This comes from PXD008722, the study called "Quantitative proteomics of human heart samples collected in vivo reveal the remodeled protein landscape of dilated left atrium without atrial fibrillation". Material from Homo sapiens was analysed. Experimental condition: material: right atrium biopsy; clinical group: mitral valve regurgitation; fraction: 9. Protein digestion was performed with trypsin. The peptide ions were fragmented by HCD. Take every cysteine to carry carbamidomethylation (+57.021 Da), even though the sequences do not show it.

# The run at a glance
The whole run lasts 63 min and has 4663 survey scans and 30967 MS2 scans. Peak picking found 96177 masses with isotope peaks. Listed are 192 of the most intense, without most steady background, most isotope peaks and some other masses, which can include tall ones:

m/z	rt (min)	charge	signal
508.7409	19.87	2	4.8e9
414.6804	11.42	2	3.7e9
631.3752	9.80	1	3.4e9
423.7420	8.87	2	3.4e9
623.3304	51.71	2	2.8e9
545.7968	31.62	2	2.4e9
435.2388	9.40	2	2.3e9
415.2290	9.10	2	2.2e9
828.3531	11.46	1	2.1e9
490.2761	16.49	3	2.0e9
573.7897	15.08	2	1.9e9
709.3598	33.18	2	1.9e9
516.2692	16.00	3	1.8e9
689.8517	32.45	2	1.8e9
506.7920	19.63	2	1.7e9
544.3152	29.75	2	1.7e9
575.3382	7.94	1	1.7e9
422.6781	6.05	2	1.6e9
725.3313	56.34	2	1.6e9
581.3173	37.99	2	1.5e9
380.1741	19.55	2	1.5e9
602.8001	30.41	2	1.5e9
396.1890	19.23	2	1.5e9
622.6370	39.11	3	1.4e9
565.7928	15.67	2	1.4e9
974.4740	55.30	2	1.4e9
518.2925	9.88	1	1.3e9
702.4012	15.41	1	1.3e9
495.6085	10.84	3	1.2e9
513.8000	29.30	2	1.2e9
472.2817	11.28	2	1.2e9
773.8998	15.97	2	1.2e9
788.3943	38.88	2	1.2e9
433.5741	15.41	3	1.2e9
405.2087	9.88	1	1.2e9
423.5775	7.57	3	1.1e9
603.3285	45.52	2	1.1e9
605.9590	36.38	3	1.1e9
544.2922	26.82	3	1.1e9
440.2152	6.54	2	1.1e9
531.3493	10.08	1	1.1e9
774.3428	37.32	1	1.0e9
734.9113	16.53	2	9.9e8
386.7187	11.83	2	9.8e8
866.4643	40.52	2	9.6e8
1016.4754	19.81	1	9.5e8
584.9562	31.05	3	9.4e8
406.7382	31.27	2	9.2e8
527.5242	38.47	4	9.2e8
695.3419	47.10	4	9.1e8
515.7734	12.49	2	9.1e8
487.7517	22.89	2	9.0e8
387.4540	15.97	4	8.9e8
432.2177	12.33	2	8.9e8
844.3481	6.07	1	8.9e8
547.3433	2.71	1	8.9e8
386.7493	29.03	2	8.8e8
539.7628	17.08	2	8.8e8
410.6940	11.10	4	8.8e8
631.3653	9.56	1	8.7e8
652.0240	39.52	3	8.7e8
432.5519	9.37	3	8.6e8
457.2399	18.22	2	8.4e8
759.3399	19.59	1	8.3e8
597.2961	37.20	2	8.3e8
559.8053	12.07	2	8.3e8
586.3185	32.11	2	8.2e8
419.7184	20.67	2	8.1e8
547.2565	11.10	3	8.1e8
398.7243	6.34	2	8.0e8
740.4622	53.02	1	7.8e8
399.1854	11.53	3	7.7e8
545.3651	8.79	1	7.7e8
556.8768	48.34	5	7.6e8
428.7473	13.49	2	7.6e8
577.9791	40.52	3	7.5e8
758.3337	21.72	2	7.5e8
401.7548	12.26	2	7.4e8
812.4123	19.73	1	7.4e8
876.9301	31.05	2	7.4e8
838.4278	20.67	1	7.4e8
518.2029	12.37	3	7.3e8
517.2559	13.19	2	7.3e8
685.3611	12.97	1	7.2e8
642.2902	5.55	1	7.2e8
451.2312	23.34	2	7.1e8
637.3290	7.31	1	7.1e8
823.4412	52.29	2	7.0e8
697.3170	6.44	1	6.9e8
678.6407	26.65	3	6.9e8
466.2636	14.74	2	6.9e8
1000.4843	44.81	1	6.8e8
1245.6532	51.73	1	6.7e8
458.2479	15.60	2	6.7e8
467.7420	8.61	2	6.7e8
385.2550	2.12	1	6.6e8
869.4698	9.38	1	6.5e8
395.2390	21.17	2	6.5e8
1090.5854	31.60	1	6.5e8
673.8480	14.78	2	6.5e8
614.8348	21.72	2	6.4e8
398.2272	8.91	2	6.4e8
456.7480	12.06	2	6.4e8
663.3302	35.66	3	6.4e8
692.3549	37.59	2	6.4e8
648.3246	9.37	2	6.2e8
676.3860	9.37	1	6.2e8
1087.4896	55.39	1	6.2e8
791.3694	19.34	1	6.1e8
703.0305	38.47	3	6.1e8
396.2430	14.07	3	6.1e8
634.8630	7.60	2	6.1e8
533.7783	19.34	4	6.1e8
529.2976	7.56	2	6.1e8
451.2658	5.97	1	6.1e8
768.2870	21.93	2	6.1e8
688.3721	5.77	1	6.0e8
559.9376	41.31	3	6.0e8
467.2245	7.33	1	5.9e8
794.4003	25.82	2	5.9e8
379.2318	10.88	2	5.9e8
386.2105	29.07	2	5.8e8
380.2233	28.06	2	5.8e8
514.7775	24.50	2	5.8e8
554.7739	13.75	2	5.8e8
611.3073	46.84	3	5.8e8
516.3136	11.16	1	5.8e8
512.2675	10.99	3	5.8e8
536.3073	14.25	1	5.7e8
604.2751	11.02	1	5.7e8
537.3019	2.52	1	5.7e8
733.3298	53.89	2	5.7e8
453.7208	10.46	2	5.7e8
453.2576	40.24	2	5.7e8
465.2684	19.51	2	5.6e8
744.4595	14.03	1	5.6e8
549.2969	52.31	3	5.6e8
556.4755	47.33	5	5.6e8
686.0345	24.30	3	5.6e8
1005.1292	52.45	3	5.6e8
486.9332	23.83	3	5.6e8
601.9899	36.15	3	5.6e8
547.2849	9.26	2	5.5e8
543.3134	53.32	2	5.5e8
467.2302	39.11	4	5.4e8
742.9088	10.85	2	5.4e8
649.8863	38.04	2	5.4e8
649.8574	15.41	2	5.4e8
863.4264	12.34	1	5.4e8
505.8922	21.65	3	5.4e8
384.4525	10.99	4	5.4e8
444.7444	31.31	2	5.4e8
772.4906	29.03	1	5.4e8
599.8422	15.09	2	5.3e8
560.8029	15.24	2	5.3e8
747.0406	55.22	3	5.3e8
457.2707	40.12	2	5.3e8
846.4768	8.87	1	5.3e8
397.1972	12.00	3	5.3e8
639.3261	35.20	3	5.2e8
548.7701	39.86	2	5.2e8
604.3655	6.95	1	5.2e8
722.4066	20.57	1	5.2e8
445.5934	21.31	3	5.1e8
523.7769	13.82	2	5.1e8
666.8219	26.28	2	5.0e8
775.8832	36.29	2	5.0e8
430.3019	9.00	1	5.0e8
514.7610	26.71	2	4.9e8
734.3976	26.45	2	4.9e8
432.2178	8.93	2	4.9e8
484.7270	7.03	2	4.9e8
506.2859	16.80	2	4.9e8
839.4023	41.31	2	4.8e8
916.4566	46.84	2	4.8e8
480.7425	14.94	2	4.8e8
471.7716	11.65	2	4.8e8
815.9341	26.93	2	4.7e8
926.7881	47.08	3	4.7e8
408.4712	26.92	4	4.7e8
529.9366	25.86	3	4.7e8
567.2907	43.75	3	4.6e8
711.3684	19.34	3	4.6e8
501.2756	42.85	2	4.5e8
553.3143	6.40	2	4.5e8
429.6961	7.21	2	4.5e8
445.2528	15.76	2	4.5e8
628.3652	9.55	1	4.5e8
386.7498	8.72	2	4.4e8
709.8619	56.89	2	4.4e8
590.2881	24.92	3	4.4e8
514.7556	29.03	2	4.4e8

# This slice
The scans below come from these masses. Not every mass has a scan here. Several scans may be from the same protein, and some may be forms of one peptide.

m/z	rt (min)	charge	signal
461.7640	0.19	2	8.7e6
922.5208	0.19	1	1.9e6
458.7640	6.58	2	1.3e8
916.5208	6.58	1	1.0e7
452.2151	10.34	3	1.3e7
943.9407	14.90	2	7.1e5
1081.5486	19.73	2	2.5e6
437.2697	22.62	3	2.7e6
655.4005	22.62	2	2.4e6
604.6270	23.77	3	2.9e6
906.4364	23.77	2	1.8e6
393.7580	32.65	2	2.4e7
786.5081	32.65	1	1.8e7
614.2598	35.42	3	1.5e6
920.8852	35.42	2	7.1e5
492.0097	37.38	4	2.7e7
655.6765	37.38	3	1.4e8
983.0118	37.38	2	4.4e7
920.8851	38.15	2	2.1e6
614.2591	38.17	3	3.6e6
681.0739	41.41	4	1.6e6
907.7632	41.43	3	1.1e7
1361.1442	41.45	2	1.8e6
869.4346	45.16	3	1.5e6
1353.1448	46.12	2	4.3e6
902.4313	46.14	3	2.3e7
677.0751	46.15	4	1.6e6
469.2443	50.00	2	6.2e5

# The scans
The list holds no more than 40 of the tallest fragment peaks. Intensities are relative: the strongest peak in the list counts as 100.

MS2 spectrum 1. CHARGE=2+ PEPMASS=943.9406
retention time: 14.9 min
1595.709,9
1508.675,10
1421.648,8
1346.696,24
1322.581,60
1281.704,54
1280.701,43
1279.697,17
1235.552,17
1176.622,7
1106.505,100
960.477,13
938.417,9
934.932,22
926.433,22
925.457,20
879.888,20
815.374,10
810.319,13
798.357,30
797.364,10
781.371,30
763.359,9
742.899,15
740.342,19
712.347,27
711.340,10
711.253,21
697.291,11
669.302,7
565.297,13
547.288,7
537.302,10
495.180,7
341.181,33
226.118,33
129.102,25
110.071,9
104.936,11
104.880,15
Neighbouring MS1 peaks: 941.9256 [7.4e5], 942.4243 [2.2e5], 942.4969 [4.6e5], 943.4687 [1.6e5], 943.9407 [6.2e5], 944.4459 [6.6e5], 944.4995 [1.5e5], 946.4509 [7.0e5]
Likeliest peptide: KYSSVSEPAKVSECCR
P(correct): 99%
Other contenders: none close
Protein: Phospholipase A-2-activating protein (PLAA, Q9Y263)
Ions assigned:
1595.709,9 y14+
1508.675,10 y13+
1421.648,8 y12+
1346.696,24 unknown
1322.581,60 y11+
1281.704,54 unknown
1280.701,43 unknown
1279.697,17 unknown
1235.552,17 y10+
1176.622,7 b11+
1106.505,100 y9+
960.477,13 unknown
938.417,9 y7+
934.932,22 precursor-H2O++
926.433,22 unknown
925.457,20 unknown
879.888,20 y15++
815.374,10 unknown
810.319,13 y6+
798.357,30 y14++
797.364,10 unknown
781.371,30 b7+
763.359,9 b7-H2O+
742.899,15 unknown
740.342,19 unknown
712.347,27 unknown
711.340,10 unknown
711.253,21 y5+
697.291,11 unknown
669.302,7 unknown
565.297,13 b5+
547.288,7 b5-H2O+
537.302,10 a5+
495.180,7 y3+
341.181,33 unknown
226.118,33 unknown
129.102,25 unknown
110.071,9 unknown
104.936,11 unknown
104.880,15 unknown

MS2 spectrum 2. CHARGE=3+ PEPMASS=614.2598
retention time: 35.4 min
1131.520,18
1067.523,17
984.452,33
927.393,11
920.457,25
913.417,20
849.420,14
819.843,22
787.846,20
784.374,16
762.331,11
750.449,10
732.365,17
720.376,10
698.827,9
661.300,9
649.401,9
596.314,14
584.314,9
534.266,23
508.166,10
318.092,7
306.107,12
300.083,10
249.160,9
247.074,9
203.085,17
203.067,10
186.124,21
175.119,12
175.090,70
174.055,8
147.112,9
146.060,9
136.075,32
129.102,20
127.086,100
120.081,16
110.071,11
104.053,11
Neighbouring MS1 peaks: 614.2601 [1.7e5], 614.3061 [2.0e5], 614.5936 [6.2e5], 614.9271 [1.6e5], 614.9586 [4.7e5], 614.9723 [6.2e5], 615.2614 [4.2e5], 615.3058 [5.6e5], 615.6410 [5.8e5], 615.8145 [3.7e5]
Likeliest peptide: AMDSDW[+3.9949]FAENYM[+15.9949]GRK
P(correct): 90%
Other contenders: none close
Protein: Trifunctional enzyme subunit beta, mitochondrial (HADHB, P55084)
Ions assigned:
1131.520,18 y9+
1067.523,17 y9-CH4SO+
984.452,33 y8+
927.393,11 unknown
920.457,25 y8-CH4SO+
913.417,20 y7+
849.420,14 y7-CH4SO+
819.843,22 y13++
787.846,20 y13-CH4SO++
784.374,16 y6+
762.331,11 y12++
750.449,10 unknown
732.365,17 unknown
720.376,10 y6-CH4SO+
698.827,9 unknown
661.300,9 y10++
649.401,9 unknown
596.314,14 unknown
584.314,9 unknown
534.266,23 unknown
508.166,10 int(DSDW[+3.9949])
318.092,7 int(DSD)
306.107,12 unknown
300.083,10 int(DSD-H2O)
249.160,9 unknown
247.074,9 unknown
203.085,17 b2+
203.067,10 unknown
186.124,21 unknown
175.119,12 unknown
175.090,70 a2+
174.055,8 unknown
147.112,9 y1+
146.060,9 unknown
136.075,32 imm(Y)
129.102,20 y1-H2O+
127.086,100 unknown
120.081,16 imm(F)
110.071,11 unknown
104.053,11 imm(M)

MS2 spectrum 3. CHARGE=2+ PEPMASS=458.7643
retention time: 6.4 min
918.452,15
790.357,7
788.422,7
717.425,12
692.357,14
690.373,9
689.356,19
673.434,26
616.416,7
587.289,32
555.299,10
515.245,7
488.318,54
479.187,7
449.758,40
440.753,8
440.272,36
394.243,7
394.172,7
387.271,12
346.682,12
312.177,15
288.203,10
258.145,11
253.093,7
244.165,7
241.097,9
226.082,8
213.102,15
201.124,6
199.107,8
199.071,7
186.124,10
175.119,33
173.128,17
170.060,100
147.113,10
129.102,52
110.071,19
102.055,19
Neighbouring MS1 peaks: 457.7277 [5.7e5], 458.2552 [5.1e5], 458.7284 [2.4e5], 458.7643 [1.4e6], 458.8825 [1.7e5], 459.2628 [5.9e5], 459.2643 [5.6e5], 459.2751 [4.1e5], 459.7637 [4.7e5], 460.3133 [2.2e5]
Likeliest peptide: ENGKTVIR
P(correct): 99%
Other contenders: none close
Protein: Proteasome subunit alpha type-4 (PSMA4, P25789)
Ions assigned:
918.452,15 unknown
790.357,7 unknown
788.422,7 unknown
717.425,12 unknown
692.357,14 unknown
690.373,9 unknown
689.356,19 unknown
673.434,26 y6+
616.416,7 y5+
587.289,32 unknown
555.299,10 unknown
515.245,7 unknown
488.318,54 y4+
479.187,7 unknown
449.758,40 precursor-H2O++
440.753,8 unknown
440.272,36 unknown
394.243,7 y7++
394.172,7 unknown
387.271,12 y3+
346.682,12 unknown
312.177,15 unknown
288.203,10 y2+
258.145,11 unknown
253.093,7 unknown
244.165,7 unknown
241.097,9 unknown
226.082,8 b2-H2O+
213.102,15 unknown
201.124,6 unknown
199.107,8 unknown
199.071,7 unknown
186.124,10 unknown
175.119,33 y1+
173.128,17 unknown
170.060,100 unknown
147.113,10 unknown
129.102,52 unknown
110.071,19 unknown
102.055,19 a1+

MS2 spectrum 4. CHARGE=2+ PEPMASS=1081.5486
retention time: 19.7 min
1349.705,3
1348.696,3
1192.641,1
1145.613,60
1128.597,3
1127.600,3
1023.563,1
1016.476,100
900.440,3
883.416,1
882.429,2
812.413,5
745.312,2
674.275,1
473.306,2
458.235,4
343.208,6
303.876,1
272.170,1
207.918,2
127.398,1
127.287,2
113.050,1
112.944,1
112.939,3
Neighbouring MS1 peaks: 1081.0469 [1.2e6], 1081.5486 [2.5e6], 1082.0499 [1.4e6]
Likeliest peptide: no peptide assigned

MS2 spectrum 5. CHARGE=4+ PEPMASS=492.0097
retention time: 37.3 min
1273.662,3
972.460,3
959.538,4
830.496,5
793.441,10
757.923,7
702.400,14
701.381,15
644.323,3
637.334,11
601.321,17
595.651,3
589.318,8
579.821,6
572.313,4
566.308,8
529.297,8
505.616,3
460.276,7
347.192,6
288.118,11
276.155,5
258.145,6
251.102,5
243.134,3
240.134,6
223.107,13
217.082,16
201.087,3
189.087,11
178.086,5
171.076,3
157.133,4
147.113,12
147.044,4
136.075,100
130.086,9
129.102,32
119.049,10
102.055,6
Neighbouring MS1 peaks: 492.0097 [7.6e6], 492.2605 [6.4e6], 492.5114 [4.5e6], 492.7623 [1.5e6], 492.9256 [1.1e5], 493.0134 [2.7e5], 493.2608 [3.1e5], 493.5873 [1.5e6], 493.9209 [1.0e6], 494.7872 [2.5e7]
Likeliest peptide: YSEALKDAQEKLELAEK
P(correct): 99%
Other contenders: none close
Protein: Tropomyosin alpha-1 chain (TPM1, P09493) (or a close relative)
Ions assigned:
1273.662,3 y11+
972.460,3 unknown
959.538,4 y8+
830.496,5 y7+
793.441,10 y14++
757.923,7 y13++
702.400,14 y6+
701.381,15 y12++
644.323,3 unknown
637.334,11 y11++
601.321,17 y16+++
595.651,3 unknown
589.318,8 y5+
579.821,6 y10++
572.313,4 y15+++
566.308,8 unknown
529.297,8 y14+++
505.616,3 y13+++
460.276,7 y4+
347.192,6 y3+
288.118,11 int(SEA)
276.155,5 y2+
258.145,6 y2-H2O+
251.102,5 b2+
243.134,3 int(LE)
240.134,6 unknown
223.107,13 a2+
217.082,16 int(SE)
201.087,3 int(EA)
189.087,11 int(SE-CO)
178.086,5 unknown
171.076,3 unknown
157.133,4 unknown
147.113,12 y1+
147.044,4 unknown
136.075,100 imm(Y)
130.086,9 y1-NH3+
129.102,32 y1-H2O+
119.049,10 unknown
102.055,6 imm(E)

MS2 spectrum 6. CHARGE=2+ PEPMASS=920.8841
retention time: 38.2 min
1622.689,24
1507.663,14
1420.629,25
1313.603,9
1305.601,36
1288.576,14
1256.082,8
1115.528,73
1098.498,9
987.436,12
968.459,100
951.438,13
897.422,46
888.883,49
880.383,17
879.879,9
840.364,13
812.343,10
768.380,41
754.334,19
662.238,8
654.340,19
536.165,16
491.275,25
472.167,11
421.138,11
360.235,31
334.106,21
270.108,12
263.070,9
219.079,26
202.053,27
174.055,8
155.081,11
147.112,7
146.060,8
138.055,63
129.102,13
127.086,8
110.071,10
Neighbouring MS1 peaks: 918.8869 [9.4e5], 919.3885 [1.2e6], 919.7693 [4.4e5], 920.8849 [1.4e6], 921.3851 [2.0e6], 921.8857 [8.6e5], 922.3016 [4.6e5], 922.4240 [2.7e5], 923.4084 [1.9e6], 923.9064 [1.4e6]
Likeliest peptide: AM[+15.9949]DSDW[+3.9949]FAENYMGRK
P(correct): 90%
Other contenders: none close
Protein: Trifunctional enzyme subunit beta, mitochondrial (HADHB, P55084)
Ions assigned:
1622.689,24 y13+
1507.663,14 y12+
1420.629,25 y11+
1313.603,9 unknown
1305.601,36 y10+
1288.576,14 y10-NH3+
1256.082,8 unknown
1115.528,73 y9+
1098.498,9 y9-NH3+
987.436,12 unknown
968.459,100 y8+
951.438,13 y8-NH3+
897.422,46 y7+
888.883,49 precursor-CH4SO++
880.383,17 unknown
879.879,9 unknown
840.364,13 unknown
812.343,10 unknown
768.380,41 y6+
754.334,19 y12++
662.238,8 b6-CH4SO+
654.340,19 y5+
536.165,16 b5+
491.275,25 y4+
472.167,11 b5-CH4SO+
421.138,11 b4+
360.235,31 y3+
334.106,21 b3+
270.108,12 b3-CH4SO+
263.070,9 int(M[+15.9949]D)
219.079,26 b2+
202.053,27 unknown
174.055,8 unknown
155.081,11 b2-CH4SO+
147.112,7 y1+
146.060,8 unknown
138.055,63 unknown
129.102,13 y1-H2O+
127.086,8 unknown
110.071,10 unknown

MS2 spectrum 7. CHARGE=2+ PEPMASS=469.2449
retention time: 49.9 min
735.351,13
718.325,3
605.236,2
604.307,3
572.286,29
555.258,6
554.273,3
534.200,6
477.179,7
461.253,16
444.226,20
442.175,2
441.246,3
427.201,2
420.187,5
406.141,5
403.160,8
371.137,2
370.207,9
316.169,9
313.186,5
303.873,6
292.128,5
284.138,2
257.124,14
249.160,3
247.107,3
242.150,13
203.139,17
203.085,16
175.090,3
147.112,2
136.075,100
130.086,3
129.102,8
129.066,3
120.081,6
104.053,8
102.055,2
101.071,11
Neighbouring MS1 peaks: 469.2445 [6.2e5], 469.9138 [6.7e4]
Likeliest peptide: MALQQYLA
P(correct): 98%
Other contenders: none close
Protein: Armadillo repeat-containing protein 8 (ARMC8, Q8IUR7)
Ions assigned:
735.351,13 b6+
718.325,3 b6-NH3+
605.236,2 unknown
604.307,3 unknown
572.286,29 b5+
555.258,6 b5-NH3+
554.273,3 b5-H2O+
534.200,6 unknown
477.179,7 unknown
461.253,16 unknown
444.226,20 b4+
442.175,2 unknown
441.246,3 int(ALQQ)
427.201,2 b4-NH3+
420.187,5 int(QQY)
406.141,5 unknown
403.160,8 unknown
371.137,2 unknown
370.207,9 int(LQQ)
316.169,9 b3+
313.186,5 int(ALQ)
303.873,6 unknown
292.128,5 int(QY)
284.138,2 unknown
257.124,14 int(QQ)
249.160,3 unknown
247.107,3 unknown
242.150,13 int(LQ)
203.139,17 y2+
203.085,16 b2+
175.090,3 a2+
147.112,2 unknown
136.075,100 imm(Y)
130.086,3 unknown
129.102,8 unknown
129.066,3 unknown
120.081,6 unknown
104.053,8 imm(M)
102.055,2 unknown
101.071,11 imm(Q)

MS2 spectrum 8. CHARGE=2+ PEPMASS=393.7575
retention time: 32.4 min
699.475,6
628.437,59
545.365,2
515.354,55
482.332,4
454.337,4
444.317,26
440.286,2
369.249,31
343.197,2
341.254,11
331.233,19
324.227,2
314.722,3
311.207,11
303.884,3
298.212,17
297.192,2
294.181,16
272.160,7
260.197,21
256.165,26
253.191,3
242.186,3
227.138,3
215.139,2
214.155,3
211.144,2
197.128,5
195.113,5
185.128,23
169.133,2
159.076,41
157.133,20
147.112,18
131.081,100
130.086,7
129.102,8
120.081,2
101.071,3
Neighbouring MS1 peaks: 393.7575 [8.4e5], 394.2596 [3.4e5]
Likeliest peptide: SALALAIK
P(correct): 99%
Other contenders: none close
Protein: Proteasome subunit alpha type-4 (PSMA4, P25789)
Ions assigned:
699.475,6 y7+
628.437,59 y6+
545.365,2 unknown
515.354,55 y5+
482.332,4 unknown
454.337,4 unknown
444.317,26 y4+
440.286,2 unknown
369.249,31 int(ALAL)
343.197,2 b4+
341.254,11 unknown
331.233,19 y3+
324.227,2 unknown
314.722,3 y6++
311.207,11 unknown
303.884,3 unknown
298.212,17 int(LAL)
297.192,2 unknown
294.181,16 unknown
272.160,7 b3+
260.197,21 y2+
256.165,26 int(ALA)
253.191,3 unknown
242.186,3 y2-H2O+
227.138,3 unknown
215.139,2 unknown
214.155,3 unknown
211.144,2 unknown
197.128,5 unknown
195.113,5 unknown
185.128,23 int(AL)
169.133,2 unknown
159.076,41 b2+
157.133,20 int(AL-CO)
147.112,18 y1+
131.081,100 a2+
130.086,7 y1-NH3+
129.102,8 y1-H2O+
120.081,2 unknown
101.071,3 unknown

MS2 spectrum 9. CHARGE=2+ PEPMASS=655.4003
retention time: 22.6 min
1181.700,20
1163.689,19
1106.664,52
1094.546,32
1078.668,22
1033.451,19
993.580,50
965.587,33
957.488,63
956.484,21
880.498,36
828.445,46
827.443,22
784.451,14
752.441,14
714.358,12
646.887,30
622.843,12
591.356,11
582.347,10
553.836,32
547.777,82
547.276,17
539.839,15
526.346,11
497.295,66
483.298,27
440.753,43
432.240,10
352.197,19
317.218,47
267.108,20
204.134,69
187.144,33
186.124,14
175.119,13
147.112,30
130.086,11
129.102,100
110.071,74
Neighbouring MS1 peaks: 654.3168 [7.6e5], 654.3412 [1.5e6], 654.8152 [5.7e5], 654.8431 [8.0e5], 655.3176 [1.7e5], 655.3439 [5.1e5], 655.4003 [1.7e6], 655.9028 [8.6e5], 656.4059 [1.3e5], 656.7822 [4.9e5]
Likeliest peptide: KAGRIPEQILGK
P(correct): 99%
Other contenders: none close
Protein: Dual specificity mitogen-activated protein kinase kinase 1 (MAP2K1, Q02750)
Ions assigned:
1181.700,20 y11+
1163.689,19 b11+
1106.664,52 b10+
1094.546,32 unknown
1078.668,22 a10+
1033.451,19 unknown
993.580,50 b9+
965.587,33 a9+
957.488,63 unknown
956.484,21 unknown
880.498,36 b8+
828.445,46 unknown
827.443,22 unknown
784.451,14 y7+
752.441,14 b7+
714.358,12 unknown
646.887,30 precursor-NH3++
622.843,12 unknown
591.356,11 y11++
582.347,10 b11++
553.836,32 b10++
547.777,82 unknown
547.276,17 unknown
539.839,15 unknown
526.346,11 b5+
497.295,66 b9++
483.298,27 unknown
440.753,43 b8++
432.240,10 b8-NH3++
352.197,19 unknown
317.218,47 y3+
267.108,20 unknown
204.134,69 y2+
187.144,33 unknown
186.124,14 y2-H2O+
175.119,13 unknown
147.112,30 y1+
130.086,11 y1-NH3+
129.102,100 y1-H2O+
110.071,74 unknown

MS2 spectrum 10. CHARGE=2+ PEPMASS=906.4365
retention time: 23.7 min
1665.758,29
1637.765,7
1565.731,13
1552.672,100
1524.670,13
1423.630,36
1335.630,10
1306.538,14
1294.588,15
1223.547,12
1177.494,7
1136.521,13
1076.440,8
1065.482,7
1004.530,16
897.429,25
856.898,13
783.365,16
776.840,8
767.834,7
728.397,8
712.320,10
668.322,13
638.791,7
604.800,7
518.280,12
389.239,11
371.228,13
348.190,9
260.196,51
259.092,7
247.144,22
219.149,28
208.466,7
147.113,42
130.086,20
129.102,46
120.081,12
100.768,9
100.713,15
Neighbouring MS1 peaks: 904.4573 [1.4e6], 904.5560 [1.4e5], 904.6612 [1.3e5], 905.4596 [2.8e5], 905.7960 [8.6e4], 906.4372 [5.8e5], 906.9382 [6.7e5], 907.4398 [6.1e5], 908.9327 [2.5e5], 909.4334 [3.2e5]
Likeliest peptide: VFTESEDRTASAEEIK
P(correct): 99%
Other contenders: none close
Protein: Phospholipase A-2-activating protein (PLAA, Q9Y263)
Ions assigned:
1665.758,29 b15+
1637.765,7 a15+
1565.731,13 y14+
1552.672,100 b14+
1524.670,13 a14+
1423.630,36 b13+
1335.630,10 y12+
1306.538,14 unknown
1294.588,15 b12+
1223.547,12 b11+
1177.494,7 unknown
1136.521,13 b10+
1076.440,8 unknown
1065.482,7 b9+
1004.530,16 y9+
897.429,25 precursor-H2O++
856.898,13 y15++
783.365,16 y14++
776.840,8 b14++
767.834,7 b14-H2O++
728.397,8 unknown
712.320,10 b13++
668.322,13 y12++
638.791,7 b12-H2O++
604.800,7 unknown
518.280,12 y4+
389.239,11 y3+
371.228,13 y3-H2O+
348.190,9 b3+
260.196,51 y2+
259.092,7 int(EE)
247.144,22 b2+
219.149,28 a2+
208.466,7 unknown
147.113,42 y1+
130.086,20 y1-NH3+
129.102,46 y1-H2O+
120.081,12 imm(F)
100.768,9 unknown
100.713,15 unknown

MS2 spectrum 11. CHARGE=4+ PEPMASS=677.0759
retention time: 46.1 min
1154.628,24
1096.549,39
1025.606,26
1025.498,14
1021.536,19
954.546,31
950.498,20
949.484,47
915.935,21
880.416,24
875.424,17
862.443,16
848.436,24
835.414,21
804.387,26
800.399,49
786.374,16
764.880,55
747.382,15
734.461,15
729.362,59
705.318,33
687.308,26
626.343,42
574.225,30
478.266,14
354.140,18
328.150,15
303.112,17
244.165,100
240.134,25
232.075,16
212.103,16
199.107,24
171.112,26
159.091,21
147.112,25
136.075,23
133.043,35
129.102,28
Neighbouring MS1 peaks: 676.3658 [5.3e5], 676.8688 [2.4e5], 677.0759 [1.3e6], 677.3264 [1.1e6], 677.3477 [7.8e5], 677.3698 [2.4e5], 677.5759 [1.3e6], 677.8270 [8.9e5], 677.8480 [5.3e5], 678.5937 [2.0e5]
Likeliest peptide: EGGQYGLVAACAAGGQGHAMIVEAYPK
P(correct): 90%
Other contenders: none close
Protein: Trifunctional enzyme subunit beta, mitochondrial (HADHB, P55084)
Ions assigned:
1154.628,24 unknown
1096.549,39 unknown
1025.606,26 unknown
1025.498,14 unknown
1021.536,19 y9+
954.546,31 unknown
950.498,20 y8+
949.484,47 unknown
915.935,21 y18++
880.416,24 y17++
875.424,17 b9+
862.443,16 unknown
848.436,24 unknown
835.414,21 unknown
804.387,26 b8+
800.399,49 y16++
786.374,16 b8-H2O+
764.880,55 y15++
747.382,15 unknown
734.461,15 unknown
729.362,59 y14++
705.318,33 b7+
687.308,26 b7-H2O+
626.343,42 unknown
574.225,30 b6-H2O+
478.266,14 y4+
354.140,18 b4-H2O+
328.150,15 unknown
303.112,17 int(AAC)
244.165,100 y2+
240.134,25 unknown
232.075,16 int(AC)
212.103,16 unknown
199.107,24 unknown
171.112,26 int(GL)
159.091,21 unknown
147.112,25 y1+
136.075,23 imm(Y)
133.043,35 imm(C(cam))
129.102,28 y1-H2O+

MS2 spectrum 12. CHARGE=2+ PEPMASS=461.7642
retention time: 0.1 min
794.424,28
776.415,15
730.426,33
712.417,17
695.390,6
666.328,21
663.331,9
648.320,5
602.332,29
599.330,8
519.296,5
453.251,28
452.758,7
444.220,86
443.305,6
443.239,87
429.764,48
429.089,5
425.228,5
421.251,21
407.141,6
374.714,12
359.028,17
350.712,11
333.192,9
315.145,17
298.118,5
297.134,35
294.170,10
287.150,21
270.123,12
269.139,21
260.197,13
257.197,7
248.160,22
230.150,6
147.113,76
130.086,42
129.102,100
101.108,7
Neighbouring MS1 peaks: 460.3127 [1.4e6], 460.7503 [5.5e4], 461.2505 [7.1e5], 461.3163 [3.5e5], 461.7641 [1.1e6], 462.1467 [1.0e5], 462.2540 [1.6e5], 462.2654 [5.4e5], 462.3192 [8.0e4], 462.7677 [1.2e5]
Likeliest peptide: KKM[+15.9949]QMLK
P(correct): 95%
Other contenders: none close
Protein: Tropomyosin alpha-1 chain (TPM1, P09493) (or a close relative)
Ions assigned:
794.424,28 y6+
776.415,15 b6+
730.426,33 y6-CH4SO+
712.417,17 b6-CH4SO+
695.390,6 unknown
666.328,21 y5+
663.331,9 b5+
648.320,5 unknown
602.332,29 y5-CH4SO+
599.330,8 b5-CH4SO+
519.296,5 y4+
453.251,28 precursor-NH3++
452.758,7 precursor-H2O++
444.220,86 unknown
443.305,6 unknown
443.239,87 unknown
429.764,48 precursor-CH4SO++
429.089,5 unknown
425.228,5 unknown
421.251,21 unknown
407.141,6 int(M[+15.9949]QM)
374.714,12 unknown
359.028,17 unknown
350.712,11 unknown
333.192,9 unknown
315.145,17 unknown
298.118,5 unknown
297.134,35 unknown
294.170,10 unknown
287.150,21 unknown
270.123,12 unknown
269.139,21 unknown
260.197,13 y2+
257.197,7 b2+
248.160,22 unknown
230.150,6 unknown
147.113,76 y1+
130.086,42 y1-NH3+
129.102,100 y1-H2O+
101.108,7 a1+

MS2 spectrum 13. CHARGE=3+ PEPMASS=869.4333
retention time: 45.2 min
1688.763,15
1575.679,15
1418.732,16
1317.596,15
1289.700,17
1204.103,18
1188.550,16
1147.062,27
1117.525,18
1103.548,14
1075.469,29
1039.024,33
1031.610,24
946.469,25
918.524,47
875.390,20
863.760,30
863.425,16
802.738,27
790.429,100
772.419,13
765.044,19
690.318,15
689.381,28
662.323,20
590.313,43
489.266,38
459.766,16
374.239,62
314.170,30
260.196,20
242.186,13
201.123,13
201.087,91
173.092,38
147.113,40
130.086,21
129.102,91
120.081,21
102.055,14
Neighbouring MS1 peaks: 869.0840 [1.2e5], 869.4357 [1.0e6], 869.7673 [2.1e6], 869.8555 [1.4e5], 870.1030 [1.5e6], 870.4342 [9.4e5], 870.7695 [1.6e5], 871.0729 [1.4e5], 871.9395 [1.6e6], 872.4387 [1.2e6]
Likeliest peptide: AELSEGKCAELEEELKTVTN[+0.9840]NLK
P(correct): 85%
Other contenders: AELSEGKCAELEEELKTVTNN[+0.9840]LK, 15%
Localization is not certain.
Protein: Tropomyosin alpha-1 chain (TPM1, P09493)
Ions assigned under the best match:
1688.763,15 b15+
1575.679,15 b14+
1418.732,16 y12+
1317.596,15 b12+
1289.700,17 y11+
1204.103,18 unknown
1188.550,16 b11+
1147.062,27 y20++
1117.525,18 unknown
1103.548,14 y19++
1075.469,29 b10+
1039.024,33 y18++
1031.610,24 y9+
946.469,25 y16++
918.524,47 y8+
875.390,20 b8+
863.760,30 precursor-NH3+++
863.425,16 precursor-H2O+++
802.738,27 y21+++
790.429,100 y7+
772.419,13 y7-H2O+
765.044,19 y20+++
690.318,15 unknown
689.381,28 y6+
662.323,20 unknown
590.313,43 y5+
489.266,38 y4+
459.766,16 y8++
374.239,62 y3+
314.170,30 b3+
260.196,20 y2+
242.186,13 y2-H2O+
201.123,13 int(LS)
201.087,91 b2+
173.092,38 a2+
147.113,40 y1+
130.086,21 y1-NH3+
129.102,91 y1-H2O+
120.081,21 unknown
102.055,14 imm(E)

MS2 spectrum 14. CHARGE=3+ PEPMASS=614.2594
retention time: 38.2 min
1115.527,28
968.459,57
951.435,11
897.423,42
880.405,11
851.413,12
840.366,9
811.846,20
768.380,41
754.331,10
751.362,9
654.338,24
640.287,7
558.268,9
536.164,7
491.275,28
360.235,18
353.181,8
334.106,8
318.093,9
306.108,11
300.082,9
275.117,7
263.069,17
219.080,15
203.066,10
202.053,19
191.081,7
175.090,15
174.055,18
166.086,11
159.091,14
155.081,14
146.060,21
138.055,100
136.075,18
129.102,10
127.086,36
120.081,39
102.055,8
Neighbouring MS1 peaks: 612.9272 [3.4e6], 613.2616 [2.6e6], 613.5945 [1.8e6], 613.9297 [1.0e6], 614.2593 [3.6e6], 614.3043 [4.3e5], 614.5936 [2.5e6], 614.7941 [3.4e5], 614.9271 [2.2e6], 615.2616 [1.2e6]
Same neutral mass as scan 6, at another charge and at about the same time. Shared peaks include scan 6's y3+, y4+, y5+, y6+, y7+, y8+, y9+ and y12++.
Likeliest peptide: AM[+15.9949]DSDW[+3.9949]FAENYMGRK
P(correct): 90%
Other contenders: none close
Protein: Trifunctional enzyme subunit beta, mitochondrial (HADHB, P55084)
Ions assigned:
1115.527,28 y9+
968.459,57 y8+
951.435,11 y8-NH3+
897.423,42 y7+
880.405,11 unknown
851.413,12 unknown
840.366,9 unknown
811.846,20 y13++
768.380,41 y6+
754.331,10 y12++
751.362,9 unknown
654.338,24 y5+
640.287,7 unknown
558.268,9 y9++
536.164,7 b5+
491.275,28 y4+
360.235,18 y3+
353.181,8 unknown
334.106,8 b3+
318.093,9 int(DSD)
306.108,11 a3+
300.082,9 int(DSD-H2O)
275.117,7 unknown
263.069,17 int(M[+15.9949]D)
219.080,15 b2+
203.066,10 int(DS)
202.053,19 unknown
191.081,7 unknown
175.090,15 unknown
174.055,18 unknown
166.086,11 unknown
159.091,14 imm(W)
155.081,14 b2-CH4SO+
146.060,21 unknown
138.055,100 unknown
136.075,18 imm(Y)
129.102,10 y1-H2O+
127.086,36 unknown
120.081,39 imm(F)
102.055,8 imm(E)

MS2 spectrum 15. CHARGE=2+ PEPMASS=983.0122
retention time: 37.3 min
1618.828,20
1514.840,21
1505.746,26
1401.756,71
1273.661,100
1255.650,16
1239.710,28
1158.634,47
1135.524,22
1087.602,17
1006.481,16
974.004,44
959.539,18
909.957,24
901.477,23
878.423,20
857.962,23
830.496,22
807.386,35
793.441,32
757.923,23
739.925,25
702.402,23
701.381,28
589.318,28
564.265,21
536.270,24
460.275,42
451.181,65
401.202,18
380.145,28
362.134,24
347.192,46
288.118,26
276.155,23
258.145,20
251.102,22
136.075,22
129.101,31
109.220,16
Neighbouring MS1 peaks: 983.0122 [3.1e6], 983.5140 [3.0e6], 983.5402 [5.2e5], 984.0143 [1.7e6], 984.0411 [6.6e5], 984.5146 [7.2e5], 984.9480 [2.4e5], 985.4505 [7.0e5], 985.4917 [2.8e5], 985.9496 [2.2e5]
Same neutral mass as scan 5, in a different charge state and at about the same time. The peaks in common include that scan's y5+, y6+, y7+, y8+, y11+, y12++, y13++ and y14++.
Likeliest peptide: YSEALKDAQEKLELAEK
P(correct): 99%
Other contenders: none close
Protein: Tropomyosin alpha-1 chain (TPM1, P09493) (or a close relative)
Ions assigned:
1618.828,20 b14+
1514.840,21 y13+
1505.746,26 b13+
1401.756,71 y12+
1273.661,100 y11+
1255.650,16 y11-H2O+
1239.710,28 unknown
1158.634,47 y10+
1135.524,22 b10+
1087.602,17 y9+
1006.481,16 b9+
974.004,44 precursor-H2O++
959.539,18 y8+
909.957,24 b16++
901.477,23 y16++
878.423,20 b8+
857.962,23 y15++
830.496,22 y7+
807.386,35 b7+
793.441,32 y14++
757.923,23 y13++
739.925,25 unknown
702.402,23 y6+
701.381,28 y12++
589.318,28 y5+
564.265,21 b5+
536.270,24 a5+
460.275,42 y4+
451.181,65 b4+
401.202,18 int(SEAL)
380.145,28 b3+
362.134,24 b3-H2O+
347.192,46 y3+
288.118,26 int(SEA)
276.155,23 y2+
258.145,20 y2-H2O+
251.102,22 b2+
136.075,22 imm(Y)
129.101,31 y1-H2O+
109.220,16 unknown

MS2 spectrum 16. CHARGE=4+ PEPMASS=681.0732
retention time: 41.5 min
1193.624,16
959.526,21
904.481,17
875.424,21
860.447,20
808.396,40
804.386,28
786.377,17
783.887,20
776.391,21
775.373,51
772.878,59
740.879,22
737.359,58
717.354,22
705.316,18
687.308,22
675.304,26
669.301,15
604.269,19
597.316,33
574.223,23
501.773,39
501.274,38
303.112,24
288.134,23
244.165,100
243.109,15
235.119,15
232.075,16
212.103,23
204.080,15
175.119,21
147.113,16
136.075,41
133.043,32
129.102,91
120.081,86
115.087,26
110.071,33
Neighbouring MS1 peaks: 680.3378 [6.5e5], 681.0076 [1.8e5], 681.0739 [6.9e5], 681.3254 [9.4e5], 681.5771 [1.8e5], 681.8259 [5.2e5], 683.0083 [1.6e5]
Against scan 11, the neutral mass is about 15.99 Da heavier. The peaks in common include scan 11's b7+, b8+, b9+, y1+ and y2+. Shifted by that mass, divided by the ion's charge: that scan's y14++ to 737.359, y15++ to 772.878, y16++ to 808.396.
Likeliest peptide: EGGQYGLVAACAAGGQGHAM[+15.9949]IVEAYPK
P(correct): 90%
Other contenders: none close
Protein: Trifunctional enzyme subunit beta, mitochondrial (HADHB, P55084)
Ions assigned:
1193.624,16 unknown
959.526,21 unknown
904.481,17 unknown
875.424,21 b9+
860.447,20 unknown
808.396,40 y16++
804.386,28 b8+
786.377,17 b8-H2O+
783.887,20 unknown
776.391,21 a8+
775.373,51 unknown
772.878,59 y15++
740.879,22 y15-CH4SO++
737.359,58 y14++
717.354,22 unknown
705.316,18 b7+
687.308,22 b7-H2O+
675.304,26 unknown
669.301,15 unknown
604.269,19 unknown
597.316,33 unknown
574.223,23 b6-H2O+
501.773,39 unknown
501.274,38 unknown
303.112,24 int(AAC)
288.134,23 unknown
244.165,100 y2+
243.109,15 int(GGQ)
235.119,15 unknown
232.075,16 unknown
212.103,23 unknown
204.080,15 unknown
175.119,21 unknown
147.113,16 y1+
136.075,41 imm(Y)
133.043,32 imm(C(cam))
129.102,91 y1-H2O+
120.081,86 unknown
115.087,26 unknown
110.071,33 imm(H)

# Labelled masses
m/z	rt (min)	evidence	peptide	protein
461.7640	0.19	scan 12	KKM[+15.9949]QMLK	TPM1 (or a close relative)
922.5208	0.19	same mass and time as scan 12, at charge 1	KKM[+15.9949]QMLK	TPM1 (or a close relative)
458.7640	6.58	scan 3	ENGKTVIR	PSMA4
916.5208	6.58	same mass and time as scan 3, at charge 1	ENGKTVIR	PSMA4
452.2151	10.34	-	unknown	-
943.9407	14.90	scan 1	KYSSVSEPAKVSECCR	PLAA
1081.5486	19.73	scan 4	unknown	-
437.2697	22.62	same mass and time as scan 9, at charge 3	KAGRIPEQILGK	MAP2K1
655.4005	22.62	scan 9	KAGRIPEQILGK	MAP2K1
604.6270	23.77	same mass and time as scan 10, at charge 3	VFTESEDRTASAEEIK	PLAA
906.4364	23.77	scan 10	VFTESEDRTASAEEIK	PLAA
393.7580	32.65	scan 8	SALALAIK	PSMA4
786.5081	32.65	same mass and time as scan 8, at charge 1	SALALAIK	PSMA4
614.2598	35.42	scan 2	AMDSDW[+3.9949]FAENYM[+15.9949]GRK	HADHB
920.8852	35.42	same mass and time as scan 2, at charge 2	AMDSDW[+3.9949]FAENYM[+15.9949]GRK	HADHB
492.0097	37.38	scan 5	YSEALKDAQEKLELAEK	TPM1 (or a close relative)
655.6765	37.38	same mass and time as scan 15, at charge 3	YSEALKDAQEKLELAEK	TPM1 (or a close relative)
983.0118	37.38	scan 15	YSEALKDAQEKLELAEK	TPM1 (or a close relative)
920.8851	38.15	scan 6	AM[+15.9949]DSDW[+3.9949]FAENYMGRK	HADHB
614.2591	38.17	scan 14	AM[+15.9949]DSDW[+3.9949]FAENYMGRK	HADHB
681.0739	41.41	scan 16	EGGQYGLVAACAAGGQGHAM[+15.9949]IVEAYPK	HADHB
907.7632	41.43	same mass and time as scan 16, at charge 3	EGGQYGLVAACAAGGQGHAM[+15.9949]IVEAYPK	HADHB
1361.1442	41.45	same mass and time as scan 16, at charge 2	EGGQYGLVAACAAGGQGHAM[+15.9949]IVEAYPK	HADHB
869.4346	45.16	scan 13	AELSEGKCAELEEELKTVTN[+0.9840]NLK (site uncertain)	TPM1
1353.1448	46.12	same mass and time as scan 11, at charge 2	EGGQYGLVAACAAGGQGHAMIVEAYPK	HADHB
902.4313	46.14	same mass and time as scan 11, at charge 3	EGGQYGLVAACAAGGQGHAMIVEAYPK	HADHB
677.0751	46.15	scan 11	EGGQYGLVAACAAGGQGHAMIVEAYPK	HADHB
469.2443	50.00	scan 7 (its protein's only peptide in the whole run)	MALQQYLA	ARMC8 (rests on one peptide)

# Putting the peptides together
- Scans 1 and 10: 2 peptides of Phospholipase A-2-activating protein (PLAA, Q9Y263). These scans cover residues 296-311 and 774-789 of its 795 residues.
- Scans 2, 6, 11, 14 and 16: 2 peptides of Trifunctional enzyme subunit beta, mitochondrial (HADHB, P55084). These scans cover residues 392-406 and 448-474 of its 474 residues.
- Scans 3 and 8: 2 peptides of Proteasome subunit alpha type-4 (PSMA4, P25789). These scans cover residues 188-195 and 219-226 of its 261 residues.
- Scans 5, 12, 13 and 15: 3 peptides of Tropomyosin alpha-1 chain (TPM1, P09493). These scans cover residues 6-12, 60-76 and 183-205 of its 284 residues. 2 of the peptides could also come from a close relative.